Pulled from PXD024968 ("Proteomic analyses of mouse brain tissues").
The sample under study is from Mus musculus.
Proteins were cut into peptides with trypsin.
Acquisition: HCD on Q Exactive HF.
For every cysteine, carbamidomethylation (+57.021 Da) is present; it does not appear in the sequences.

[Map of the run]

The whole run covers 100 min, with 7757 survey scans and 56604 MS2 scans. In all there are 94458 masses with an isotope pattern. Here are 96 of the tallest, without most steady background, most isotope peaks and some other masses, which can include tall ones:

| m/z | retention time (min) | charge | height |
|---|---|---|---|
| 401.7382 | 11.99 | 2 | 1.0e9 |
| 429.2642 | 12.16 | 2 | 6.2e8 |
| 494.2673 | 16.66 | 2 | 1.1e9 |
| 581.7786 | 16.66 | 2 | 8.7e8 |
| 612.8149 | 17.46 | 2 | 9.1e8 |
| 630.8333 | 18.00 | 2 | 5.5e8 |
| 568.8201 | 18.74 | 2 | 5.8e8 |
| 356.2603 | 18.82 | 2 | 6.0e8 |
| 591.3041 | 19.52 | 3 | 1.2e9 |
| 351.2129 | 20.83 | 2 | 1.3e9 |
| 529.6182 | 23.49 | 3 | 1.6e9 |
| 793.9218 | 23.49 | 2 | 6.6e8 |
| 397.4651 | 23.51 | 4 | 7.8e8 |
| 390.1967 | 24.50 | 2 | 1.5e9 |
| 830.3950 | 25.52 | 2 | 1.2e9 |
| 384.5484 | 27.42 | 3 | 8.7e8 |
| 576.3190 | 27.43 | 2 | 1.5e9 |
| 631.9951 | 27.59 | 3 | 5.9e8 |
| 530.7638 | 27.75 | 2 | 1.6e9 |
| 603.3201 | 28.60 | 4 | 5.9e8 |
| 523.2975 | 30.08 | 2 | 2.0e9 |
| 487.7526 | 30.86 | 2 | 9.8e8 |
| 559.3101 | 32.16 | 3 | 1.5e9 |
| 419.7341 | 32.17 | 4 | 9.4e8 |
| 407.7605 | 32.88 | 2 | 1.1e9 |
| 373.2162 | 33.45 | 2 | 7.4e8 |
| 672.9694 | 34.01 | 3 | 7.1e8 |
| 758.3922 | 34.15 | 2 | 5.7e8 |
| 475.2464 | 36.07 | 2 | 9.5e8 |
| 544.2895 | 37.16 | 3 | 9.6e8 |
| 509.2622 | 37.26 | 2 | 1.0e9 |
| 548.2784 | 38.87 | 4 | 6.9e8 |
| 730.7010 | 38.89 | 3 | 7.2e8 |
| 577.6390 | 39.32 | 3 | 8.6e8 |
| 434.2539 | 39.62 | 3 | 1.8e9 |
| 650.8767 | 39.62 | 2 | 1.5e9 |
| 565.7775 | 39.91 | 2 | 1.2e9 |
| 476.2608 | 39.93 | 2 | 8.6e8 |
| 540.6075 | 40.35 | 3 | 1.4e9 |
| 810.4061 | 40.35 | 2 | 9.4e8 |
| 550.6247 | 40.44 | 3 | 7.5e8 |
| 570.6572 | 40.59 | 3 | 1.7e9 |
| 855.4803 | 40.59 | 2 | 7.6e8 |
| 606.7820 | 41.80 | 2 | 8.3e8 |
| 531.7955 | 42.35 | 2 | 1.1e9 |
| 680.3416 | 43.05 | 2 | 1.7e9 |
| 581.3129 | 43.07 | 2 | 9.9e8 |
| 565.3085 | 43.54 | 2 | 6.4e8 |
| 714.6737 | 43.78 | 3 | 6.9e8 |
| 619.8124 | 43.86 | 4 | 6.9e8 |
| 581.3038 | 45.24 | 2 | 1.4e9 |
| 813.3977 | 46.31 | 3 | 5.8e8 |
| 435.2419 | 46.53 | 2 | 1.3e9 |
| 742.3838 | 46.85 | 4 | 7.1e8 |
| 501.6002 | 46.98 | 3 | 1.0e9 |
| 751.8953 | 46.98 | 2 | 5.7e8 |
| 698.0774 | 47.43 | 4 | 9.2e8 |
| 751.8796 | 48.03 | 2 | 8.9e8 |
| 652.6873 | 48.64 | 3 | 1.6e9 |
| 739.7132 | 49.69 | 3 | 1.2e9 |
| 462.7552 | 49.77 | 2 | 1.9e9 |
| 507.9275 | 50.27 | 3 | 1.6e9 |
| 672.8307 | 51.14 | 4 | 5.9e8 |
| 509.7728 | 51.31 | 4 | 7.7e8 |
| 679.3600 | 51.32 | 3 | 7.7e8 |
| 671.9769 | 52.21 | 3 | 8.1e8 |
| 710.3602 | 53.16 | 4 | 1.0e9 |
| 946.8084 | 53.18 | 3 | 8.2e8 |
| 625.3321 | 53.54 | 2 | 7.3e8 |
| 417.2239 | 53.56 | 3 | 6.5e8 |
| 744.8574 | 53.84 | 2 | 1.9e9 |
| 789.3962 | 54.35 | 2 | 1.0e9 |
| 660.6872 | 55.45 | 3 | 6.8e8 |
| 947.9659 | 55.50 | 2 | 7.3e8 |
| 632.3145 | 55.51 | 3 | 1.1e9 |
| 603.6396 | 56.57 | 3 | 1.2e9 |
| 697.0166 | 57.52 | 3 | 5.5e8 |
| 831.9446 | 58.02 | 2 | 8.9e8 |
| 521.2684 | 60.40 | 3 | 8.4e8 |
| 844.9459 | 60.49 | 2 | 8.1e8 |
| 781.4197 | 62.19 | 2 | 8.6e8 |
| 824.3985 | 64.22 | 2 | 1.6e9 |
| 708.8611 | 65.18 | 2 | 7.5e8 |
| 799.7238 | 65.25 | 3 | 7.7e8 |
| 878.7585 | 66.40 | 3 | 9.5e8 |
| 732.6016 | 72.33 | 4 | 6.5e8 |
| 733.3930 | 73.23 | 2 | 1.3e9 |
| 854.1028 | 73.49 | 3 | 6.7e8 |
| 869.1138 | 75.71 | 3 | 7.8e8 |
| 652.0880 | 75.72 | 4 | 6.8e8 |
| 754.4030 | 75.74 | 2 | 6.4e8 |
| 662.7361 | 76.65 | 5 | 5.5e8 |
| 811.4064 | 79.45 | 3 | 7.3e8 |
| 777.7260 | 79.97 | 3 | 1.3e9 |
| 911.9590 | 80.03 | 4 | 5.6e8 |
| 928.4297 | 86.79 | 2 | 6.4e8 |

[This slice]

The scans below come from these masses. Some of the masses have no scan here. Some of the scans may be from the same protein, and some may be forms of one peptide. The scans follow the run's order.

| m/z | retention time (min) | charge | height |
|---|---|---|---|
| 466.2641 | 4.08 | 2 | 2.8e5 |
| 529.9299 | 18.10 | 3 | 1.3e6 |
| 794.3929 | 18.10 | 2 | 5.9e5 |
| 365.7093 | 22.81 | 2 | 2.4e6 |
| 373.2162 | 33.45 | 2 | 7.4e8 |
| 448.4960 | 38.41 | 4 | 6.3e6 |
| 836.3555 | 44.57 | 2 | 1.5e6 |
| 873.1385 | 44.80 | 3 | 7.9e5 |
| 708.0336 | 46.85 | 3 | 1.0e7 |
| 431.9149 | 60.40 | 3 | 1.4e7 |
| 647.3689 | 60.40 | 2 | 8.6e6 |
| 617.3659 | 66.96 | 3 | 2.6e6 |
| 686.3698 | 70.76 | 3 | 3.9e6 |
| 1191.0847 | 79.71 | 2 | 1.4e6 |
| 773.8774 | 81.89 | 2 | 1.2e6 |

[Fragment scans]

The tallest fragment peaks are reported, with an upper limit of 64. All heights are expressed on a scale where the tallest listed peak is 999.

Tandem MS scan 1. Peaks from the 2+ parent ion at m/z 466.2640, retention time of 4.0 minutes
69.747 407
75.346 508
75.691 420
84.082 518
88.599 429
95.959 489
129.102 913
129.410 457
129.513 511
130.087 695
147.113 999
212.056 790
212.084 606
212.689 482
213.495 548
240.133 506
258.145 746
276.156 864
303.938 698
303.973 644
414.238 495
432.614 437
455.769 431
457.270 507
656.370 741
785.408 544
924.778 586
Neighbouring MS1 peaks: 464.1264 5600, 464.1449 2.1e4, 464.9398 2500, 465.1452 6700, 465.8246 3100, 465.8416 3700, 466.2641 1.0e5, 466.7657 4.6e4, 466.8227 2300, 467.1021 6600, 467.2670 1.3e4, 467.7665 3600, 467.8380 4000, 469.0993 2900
Assigned peaks: 147.113: y1 +K | 276.156: y2 +E | 258.145: b2 +EK | 656.370: b5 +IER | 785.408: b6 +E | 129.102: y1-18 | 130.087: y1-17 | 414.238: y3-18 | 240.133: b2-18
Assignment: EKIEREK
Assignment confidence: 0.45
Alternatives: something unlisted (prob. 0.55)

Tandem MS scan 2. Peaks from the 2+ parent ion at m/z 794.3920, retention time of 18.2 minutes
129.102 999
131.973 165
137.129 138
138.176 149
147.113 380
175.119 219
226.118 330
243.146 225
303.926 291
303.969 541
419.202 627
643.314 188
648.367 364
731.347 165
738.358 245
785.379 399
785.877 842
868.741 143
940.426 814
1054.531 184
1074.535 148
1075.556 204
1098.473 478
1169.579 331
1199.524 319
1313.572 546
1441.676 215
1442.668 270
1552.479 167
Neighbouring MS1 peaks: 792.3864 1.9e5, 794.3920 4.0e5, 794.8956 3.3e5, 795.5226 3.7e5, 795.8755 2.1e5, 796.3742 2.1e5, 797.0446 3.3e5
Assigned peaks: 147.113: y1 +K | 648.367: y6 | 1169.579: y11 | 419.202: b3 +RFD | 738.358: b6 +GYV | 940.426: b8 +SD | 1098.473: b10 +SA | 1199.524: b11 +T | 1313.572: b12 +N | 1441.676: b13 +K | 129.102: y1-18 | 785.379: parent-18^2+ | 785.877: parent-17^2+ | 243.146: int NK | 1442.668: b13 isotope
Assignment: RFDGYVSDSATNKK
Assignment confidence: 0.99
Alternatives: none found
Source protein: Long-chain fatty acid transport protein 1 (Slc27a1, Q60714)

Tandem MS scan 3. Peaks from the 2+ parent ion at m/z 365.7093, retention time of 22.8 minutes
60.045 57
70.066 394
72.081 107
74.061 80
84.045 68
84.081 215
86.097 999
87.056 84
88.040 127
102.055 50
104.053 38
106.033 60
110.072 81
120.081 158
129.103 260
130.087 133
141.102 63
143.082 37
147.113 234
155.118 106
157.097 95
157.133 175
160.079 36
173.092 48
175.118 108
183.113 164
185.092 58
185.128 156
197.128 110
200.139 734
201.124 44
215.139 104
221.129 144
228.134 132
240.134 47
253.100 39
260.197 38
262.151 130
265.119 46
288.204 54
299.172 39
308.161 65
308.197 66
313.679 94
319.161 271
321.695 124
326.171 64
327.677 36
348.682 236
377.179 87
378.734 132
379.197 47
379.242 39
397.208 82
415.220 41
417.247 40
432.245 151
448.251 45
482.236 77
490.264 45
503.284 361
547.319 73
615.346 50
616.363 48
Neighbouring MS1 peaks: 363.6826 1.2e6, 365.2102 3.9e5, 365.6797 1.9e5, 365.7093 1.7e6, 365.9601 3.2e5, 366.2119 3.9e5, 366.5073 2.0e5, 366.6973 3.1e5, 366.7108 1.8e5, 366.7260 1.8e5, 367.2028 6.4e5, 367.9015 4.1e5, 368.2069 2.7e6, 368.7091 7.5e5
Assigned peaks: 147.113: y1 +K | 319.161: y3 +GD | 432.245: y4 +L | 503.284: y5 +A | 616.363: y6 +L | 228.134: b2 +NL | 299.172: b3 +A | 129.103: y1-18 | 130.087: y1-17 | 415.220: y4-17 | 87.056: a1 | 200.139: a2 | 84.081: K-17 immonium | 86.097: L/I immonium | 88.040: D immonium
Assignment: NLALGDK
Assignment confidence: 0.98
Alternatives: none found
Source protein: Myosin-binding protein H (Mybph, P70402)

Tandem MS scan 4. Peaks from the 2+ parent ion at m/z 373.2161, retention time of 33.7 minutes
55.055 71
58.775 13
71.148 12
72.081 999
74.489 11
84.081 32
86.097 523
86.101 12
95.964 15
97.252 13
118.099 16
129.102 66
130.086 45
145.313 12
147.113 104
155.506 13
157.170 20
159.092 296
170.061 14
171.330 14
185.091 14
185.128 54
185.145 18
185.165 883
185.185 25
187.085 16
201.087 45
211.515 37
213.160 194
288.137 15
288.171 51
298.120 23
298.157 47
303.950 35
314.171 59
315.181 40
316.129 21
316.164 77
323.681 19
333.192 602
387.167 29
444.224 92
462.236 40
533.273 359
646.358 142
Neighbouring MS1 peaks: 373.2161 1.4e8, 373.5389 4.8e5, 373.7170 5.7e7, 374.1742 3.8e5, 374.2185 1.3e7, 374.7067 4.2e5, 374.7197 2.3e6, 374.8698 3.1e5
Assigned peaks: 462.236: y4 | 533.273: y5 +A | 646.358: y6 +I | 323.681: y6^2+ | 213.160: b2 +VI | 444.224: y4-18 | 185.165: a2 | 185.128: int IA | 72.081: V immonium | 86.097: L/I immonium
Assignment: VIAATN(+0.98)R
Assignment confidence: 0.75
Alternatives: something unlisted (prob. 0.25)
Source protein: 26S proteasome regulatory subunit 6A (Psmc3, O88685) (or a close relative), if the peptide is right

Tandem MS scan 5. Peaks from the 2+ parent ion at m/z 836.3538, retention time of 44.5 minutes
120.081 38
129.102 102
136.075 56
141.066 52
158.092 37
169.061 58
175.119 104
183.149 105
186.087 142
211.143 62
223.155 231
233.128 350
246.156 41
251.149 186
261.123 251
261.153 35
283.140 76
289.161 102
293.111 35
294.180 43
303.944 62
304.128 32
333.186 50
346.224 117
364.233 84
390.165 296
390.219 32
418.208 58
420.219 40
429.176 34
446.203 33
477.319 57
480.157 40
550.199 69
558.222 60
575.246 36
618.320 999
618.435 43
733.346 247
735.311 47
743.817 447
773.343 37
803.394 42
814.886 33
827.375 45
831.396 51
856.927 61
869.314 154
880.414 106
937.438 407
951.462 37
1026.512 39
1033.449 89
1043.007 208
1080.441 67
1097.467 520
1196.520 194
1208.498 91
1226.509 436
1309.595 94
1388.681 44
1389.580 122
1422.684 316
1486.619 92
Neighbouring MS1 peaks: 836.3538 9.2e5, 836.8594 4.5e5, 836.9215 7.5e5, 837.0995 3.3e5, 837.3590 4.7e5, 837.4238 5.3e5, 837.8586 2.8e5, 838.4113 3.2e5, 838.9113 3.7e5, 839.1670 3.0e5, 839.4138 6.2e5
Assigned peaks: 175.119: y1 +R | 246.156: y2 +A | 333.186: y3 +S | 420.219: y4 +S | 618.320: y6 +PT | 733.346: y7 +D | 880.414: y8 +F | 937.438: y9 +G | 1097.467: y10 +C | 1226.509: y11 +E | 1389.580: y12 +Y | 1486.619: y13 +P | 743.817: y13^2+ | 186.087: b2 +AN | 283.140: b3 +P | 446.203: b4 +Y | 575.246: b5 +E | 1080.441: y10-17 | 1208.498: y11-18 | 169.061: b2-17 | 429.176: b4-17 | 558.222: b5-17 | 158.092: a2 | 418.208: a4 | 233.128: int PY-28 | 261.123: int PY | 293.111: int YE | 390.165: int PYE | 480.157: int CGFD | 550.199: int PYEC | 120.081: F immonium | 136.075: Y immonium
Assignment: ANPYECGFDPTSSAR
Assignment confidence: 0.99
Alternatives: none found
Source protein: NADH-ubiquinone oxidoreductase chain 3 (mt-Nd3, P03899)
Likely also present: HILIYSDVAQEDGGR [z=2] - 251.149: b2 | 289.161: y3 | 364.233: b3 | 477.319: b4 | 831.396: y8 | 1033.449: y10 | 1196.520: y11 | 1309.595: y12 | 1422.684: y13

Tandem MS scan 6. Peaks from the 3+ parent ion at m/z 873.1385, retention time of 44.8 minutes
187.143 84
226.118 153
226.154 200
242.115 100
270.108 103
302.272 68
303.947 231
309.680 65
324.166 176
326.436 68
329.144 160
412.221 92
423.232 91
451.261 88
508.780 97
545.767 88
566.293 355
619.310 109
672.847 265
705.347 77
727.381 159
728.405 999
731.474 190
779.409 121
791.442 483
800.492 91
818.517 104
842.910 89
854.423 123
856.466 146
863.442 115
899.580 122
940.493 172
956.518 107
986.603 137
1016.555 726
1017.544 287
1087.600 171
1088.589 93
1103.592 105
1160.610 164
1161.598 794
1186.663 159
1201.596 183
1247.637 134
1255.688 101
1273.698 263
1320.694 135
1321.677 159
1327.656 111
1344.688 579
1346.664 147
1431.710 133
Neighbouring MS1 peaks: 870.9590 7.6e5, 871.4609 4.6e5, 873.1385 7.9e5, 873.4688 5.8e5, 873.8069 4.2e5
Assigned peaks: 412.221: y4 | 566.293: y6 +PG | 791.442: y8 +PK | 1016.555: y10 +PQ | 508.780: y10^2+ | 1103.592: y11 +S | 1160.610: y12 +G | 1247.637: y13 +S | 1344.688: y14 +P | 672.847: y14^2+ | 1431.710: y15 +S | 1087.600: b11 | 1186.663: b12 +V | 1273.698: b13 +S | 1327.656: y14-17 | 270.108: b3-18 | 956.518: b10-18 | 1255.688: b13-18 | 1017.544: b21-18^2+ | 226.118: int PQ | 226.154: int PK | 242.115: int PSG | 329.144: int SPSG
Assignment: EASPAPKPPVLVSPSGSPQPKPGPPQA
Assignment confidence: 0.90
Alternatives: none found
Source protein: Junctional sarcoplasmic reticulum protein 1 (Jsrp1, Q3MI48)

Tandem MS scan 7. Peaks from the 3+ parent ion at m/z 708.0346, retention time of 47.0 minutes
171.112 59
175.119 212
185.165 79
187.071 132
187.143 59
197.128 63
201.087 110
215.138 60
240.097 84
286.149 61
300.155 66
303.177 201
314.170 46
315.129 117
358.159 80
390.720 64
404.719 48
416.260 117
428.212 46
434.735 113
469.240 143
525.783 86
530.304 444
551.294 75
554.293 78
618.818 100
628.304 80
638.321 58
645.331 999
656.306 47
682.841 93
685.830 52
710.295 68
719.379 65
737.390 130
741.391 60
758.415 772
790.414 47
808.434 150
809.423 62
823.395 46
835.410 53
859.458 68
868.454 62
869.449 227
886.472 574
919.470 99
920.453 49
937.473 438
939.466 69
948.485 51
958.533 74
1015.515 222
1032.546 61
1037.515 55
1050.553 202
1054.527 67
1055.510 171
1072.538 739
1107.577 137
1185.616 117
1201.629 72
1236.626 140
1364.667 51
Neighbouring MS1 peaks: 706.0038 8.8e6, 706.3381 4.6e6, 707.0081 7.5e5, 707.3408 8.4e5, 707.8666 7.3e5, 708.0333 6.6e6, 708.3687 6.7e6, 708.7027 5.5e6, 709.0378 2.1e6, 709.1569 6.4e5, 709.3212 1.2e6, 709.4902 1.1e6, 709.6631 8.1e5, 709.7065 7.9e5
Assigned peaks: 175.119: y1 +R | 303.177: y2 +Q | 416.260: y3 +L | 530.304: y4 +N | 645.331: y5 +D | 758.415: y6 +I | 886.472: y7 +Q | 1015.515: y8 +E | 638.321: b6 | 1107.577: b10 | 554.293: b10^2+ | 1236.626: b11 +E | 618.818: b11^2+ | 1364.667: b12 +Q | 682.841: b12^2+ | 286.149: y2-17 | 628.304: y5-17 | 314.170: y5-18^2+ | 741.391: y6-17 | 868.454: y7-18 | 869.449: y7-17 | 434.735: y7-18^2+ | 920.453: y16-17^2+ | 171.112: int VA | 187.071: int AD | 201.087: int AE | 300.155: int VAE
Assignment: KHADSVAELREQIDNLQR
Assignment confidence: 0.70
Alternatives: something unlisted (prob. 0.30)

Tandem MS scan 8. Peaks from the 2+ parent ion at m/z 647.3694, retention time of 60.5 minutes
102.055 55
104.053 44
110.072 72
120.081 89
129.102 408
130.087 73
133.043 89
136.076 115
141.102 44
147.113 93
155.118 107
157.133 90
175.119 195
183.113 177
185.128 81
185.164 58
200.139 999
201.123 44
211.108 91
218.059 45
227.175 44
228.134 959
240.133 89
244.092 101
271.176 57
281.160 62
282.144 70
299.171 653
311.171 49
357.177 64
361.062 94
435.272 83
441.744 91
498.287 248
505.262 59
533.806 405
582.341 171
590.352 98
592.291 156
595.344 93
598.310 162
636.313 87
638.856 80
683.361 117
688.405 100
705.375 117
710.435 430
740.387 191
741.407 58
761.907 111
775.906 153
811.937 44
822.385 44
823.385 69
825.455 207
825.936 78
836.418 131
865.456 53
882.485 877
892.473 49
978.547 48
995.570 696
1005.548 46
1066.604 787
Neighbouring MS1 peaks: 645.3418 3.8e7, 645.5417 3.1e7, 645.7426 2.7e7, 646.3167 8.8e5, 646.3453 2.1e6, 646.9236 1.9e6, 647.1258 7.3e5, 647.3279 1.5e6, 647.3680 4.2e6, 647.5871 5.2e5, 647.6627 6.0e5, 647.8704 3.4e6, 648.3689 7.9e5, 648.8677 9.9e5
Compared with scan 3, the neutral mass is about 563.32 Da heavier. Recurring here: scan 3's b2 and b3. Shifted by that mass: scan 3's y1 to 710.435 (y5 here), y3 to 882.485 (y7 here), y4 to 995.570 (y8 here), y5 to 1066.604 (y9 here).
Assigned peaks: 175.119: y1 +R | 435.272: y3 +FL | 582.341: y4 +F | 710.435: y5 +K | 825.455: y6 +D | 882.485: y7 +G | 441.744: y7^2+ | 995.570: y8 +L | 498.287: y8^2+ | 1066.604: y9 +A | 533.806: y9^2+ | 590.352: y10^2+ +L | 228.134: b2 +NL | 299.171: b3 +A | 865.456: y7-17 | 978.547: y8-17 | 211.108: b2-17 | 281.160: b3-18 | 282.144: b3-17 | 200.139: a2 | 271.176: a3 | 638.856: parent-17^2+ | 157.133: int LA-28 | 185.128: int LA | 357.177: int ALGD | 120.081: F immonium
Assignment: NLALGDKFFLR
Assignment confidence: 0.99
Alternatives: none found
Source protein: Myosin-binding protein H (Mybph, P70402)

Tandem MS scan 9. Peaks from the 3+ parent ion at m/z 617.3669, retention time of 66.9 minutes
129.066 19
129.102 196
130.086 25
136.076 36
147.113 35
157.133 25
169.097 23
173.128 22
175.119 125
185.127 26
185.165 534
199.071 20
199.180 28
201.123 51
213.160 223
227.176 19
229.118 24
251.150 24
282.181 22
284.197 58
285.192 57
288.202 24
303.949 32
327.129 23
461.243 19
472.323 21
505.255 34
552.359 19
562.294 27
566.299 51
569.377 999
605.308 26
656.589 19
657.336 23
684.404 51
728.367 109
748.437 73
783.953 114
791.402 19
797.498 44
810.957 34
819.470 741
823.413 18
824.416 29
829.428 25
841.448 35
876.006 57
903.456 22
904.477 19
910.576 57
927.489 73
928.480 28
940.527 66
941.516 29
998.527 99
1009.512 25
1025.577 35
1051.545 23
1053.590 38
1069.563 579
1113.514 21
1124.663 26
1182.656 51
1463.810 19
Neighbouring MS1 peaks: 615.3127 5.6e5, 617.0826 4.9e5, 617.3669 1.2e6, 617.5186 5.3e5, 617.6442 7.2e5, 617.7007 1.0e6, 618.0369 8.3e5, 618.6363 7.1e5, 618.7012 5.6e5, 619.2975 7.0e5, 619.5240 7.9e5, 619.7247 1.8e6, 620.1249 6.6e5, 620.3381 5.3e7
Assigned peaks: 175.119: y1 +R | 288.202: y2 +L | 472.323: y4 +AL | 569.377: y5 +P | 285.192: y5^2+ | 684.404: y6 +D | 910.576: y8 +IL | 1124.663: y10 +VD | 748.437: y13^2+ +TNR | 783.953: y14^2+ +A | 819.470: y15^2+ +A | 876.006: y16^2+ +I | 213.160: b2 +VI | 284.197: b3 +A | 940.527: b9 | 810.957: y15-17^2+ | 185.165: a2 | 157.133: int IA-28 | 169.097: int PA | 185.127: int IA | 199.180: int IL-28 | 201.123: int DI-28 | 227.176: int IL | 229.118: int DI | 282.181: int PAL
Assignment: VIAATNRVDILDPALLR
Assignment confidence: 0.99
Alternatives: none found
Source protein: 26S proteasome regulatory subunit 6A (Psmc3, O88685)

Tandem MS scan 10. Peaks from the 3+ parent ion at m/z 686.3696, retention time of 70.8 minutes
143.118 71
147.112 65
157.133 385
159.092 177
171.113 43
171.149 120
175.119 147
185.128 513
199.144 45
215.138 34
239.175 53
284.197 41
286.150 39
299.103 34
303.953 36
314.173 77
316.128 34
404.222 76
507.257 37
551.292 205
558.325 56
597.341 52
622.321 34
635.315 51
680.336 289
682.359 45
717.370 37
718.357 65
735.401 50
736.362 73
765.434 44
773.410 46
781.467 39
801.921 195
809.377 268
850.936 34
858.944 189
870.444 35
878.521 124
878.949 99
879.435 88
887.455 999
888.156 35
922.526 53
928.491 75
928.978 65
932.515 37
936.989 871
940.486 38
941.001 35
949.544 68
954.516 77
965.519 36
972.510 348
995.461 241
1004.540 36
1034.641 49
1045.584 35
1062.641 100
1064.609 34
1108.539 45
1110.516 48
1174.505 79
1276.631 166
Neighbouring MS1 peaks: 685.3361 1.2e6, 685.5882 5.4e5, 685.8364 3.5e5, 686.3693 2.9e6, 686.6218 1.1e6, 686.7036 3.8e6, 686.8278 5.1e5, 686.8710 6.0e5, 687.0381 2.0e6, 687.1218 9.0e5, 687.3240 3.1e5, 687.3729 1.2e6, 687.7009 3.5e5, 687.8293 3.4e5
Assigned peaks: 175.119: y1 +R | 404.222: y3 +TQ | 551.292: y4 +F | 680.336: y5 +E | 809.377: y6 +E | 995.461: y7 +W | 1108.539: y8 +I | 1276.631: y10 +PA | 773.410: y12^2+ +LR | 801.921: y13^2+ +G | 858.944: y14^2+ +N | 887.455: y15^2+ +G | 936.989: y16^2+ +V | 972.510: y17^2+ +A | 185.128: b2 +LA | 284.197: b3 +V | 781.467: b8 | 878.521: b9 +P | 1062.641: b11 +AI | 286.150: y2-17 | 878.949: y15-17^2+ | 157.133: a2 | 1034.641: a11 | 143.118: int AV-28 | 171.113: int AV | 316.128: int WE | 159.092: W immonium
Assignment: LAVGNGLRPAIWEEFTQR
Assignment confidence: 0.99
Alternatives: none found
Source protein: Long-chain fatty acid transport protein 1 (Slc27a1, Q60714)

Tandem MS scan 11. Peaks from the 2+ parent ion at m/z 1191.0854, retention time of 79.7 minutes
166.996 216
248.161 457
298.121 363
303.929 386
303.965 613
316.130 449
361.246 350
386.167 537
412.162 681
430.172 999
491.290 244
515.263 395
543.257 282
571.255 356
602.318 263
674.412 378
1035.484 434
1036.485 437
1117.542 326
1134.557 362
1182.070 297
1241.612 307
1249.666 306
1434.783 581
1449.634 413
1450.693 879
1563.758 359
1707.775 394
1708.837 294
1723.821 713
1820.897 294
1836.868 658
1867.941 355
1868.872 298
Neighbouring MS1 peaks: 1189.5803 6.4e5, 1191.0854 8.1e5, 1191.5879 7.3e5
Assigned peaks: 248.161: y2 +TK | 361.246: y3 +L | 674.412: y6 +LAE | 1249.666: y11 | 1434.783: y13 +GK | 1867.941: y17 | 1134.557: y21^2+ | 386.167: b4 | 571.255: b6 +QG | 1707.775: b16 | 1182.070: parent-18^2+
Assignment: (+42.01)-AANSQGNFDGKFEALDLAELTK
Assignment confidence: 0.90
Alternatives: none found
Source protein: FUN14 domain-containing protein 2 (Fundc2, Q9D6K8)

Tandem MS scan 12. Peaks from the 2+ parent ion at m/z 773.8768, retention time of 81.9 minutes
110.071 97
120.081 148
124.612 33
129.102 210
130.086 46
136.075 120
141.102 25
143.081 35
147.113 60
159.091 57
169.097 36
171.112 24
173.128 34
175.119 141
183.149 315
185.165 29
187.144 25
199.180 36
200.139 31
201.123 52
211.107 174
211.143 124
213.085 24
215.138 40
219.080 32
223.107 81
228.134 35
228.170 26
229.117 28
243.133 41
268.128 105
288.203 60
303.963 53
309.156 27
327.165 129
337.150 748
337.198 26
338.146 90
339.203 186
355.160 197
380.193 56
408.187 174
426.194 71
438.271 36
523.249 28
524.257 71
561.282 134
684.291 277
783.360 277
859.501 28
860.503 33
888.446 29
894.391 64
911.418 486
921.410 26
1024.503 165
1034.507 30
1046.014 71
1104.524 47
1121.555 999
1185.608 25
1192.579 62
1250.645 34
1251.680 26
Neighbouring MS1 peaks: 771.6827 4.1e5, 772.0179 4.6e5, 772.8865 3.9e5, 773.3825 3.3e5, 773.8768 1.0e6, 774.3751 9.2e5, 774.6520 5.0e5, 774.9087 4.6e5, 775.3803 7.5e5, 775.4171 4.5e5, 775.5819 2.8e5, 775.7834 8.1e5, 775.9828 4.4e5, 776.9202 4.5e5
Assigned peaks: no ion series assigned
Assignment: unassigned

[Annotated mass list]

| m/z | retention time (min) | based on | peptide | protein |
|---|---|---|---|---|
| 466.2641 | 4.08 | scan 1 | EKIEREK (only a guess) | - |
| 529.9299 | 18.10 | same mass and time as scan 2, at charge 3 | RFDGYVSDSATNKK | Slc27a1 |
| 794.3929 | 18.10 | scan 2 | RFDGYVSDSATNKK | Slc27a1 |
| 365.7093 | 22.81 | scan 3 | NLALGDK | Mybph |
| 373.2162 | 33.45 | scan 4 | VIAATN(+0.98)R (uncertain) | Psmc3 (or a close relative), if the peptide is right |
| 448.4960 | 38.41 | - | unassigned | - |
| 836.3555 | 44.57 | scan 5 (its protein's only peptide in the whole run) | ANPYECGFDPTSSAR | mt-Nd3 (rests on one peptide) |
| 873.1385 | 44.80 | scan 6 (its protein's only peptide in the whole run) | EASPAPKPPVLVSPSGSPQPKPGPPQA | Jsrp1 (rests on one peptide) |
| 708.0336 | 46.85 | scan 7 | KHADSVAELREQIDNLQR (uncertain) | - |
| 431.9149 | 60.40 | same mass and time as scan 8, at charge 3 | NLALGDKFFLR | Mybph |
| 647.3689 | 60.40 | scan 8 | NLALGDKFFLR | Mybph |
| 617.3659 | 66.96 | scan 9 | VIAATNRVDILDPALLR | Psmc3 |
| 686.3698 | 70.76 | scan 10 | LAVGNGLRPAIWEEFTQR | Slc27a1 |
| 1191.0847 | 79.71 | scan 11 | (+42.01)-AANSQGNFDGKFEALDLAELTK | Fundc2 |
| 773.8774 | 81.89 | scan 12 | unassigned | - |

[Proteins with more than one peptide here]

- Scans 2 and 10: 2 peptides of Long-chain fatty acid transport protein 1 (Slc27a1, Q60714). These scans cover residues 360-377 and 462-475 of its 646 residues.
- Scans 3 and 8: 2 peptides of Myosin-binding protein H (Mybph, P70402). These scans cover residues 140-150 of its 483 residues.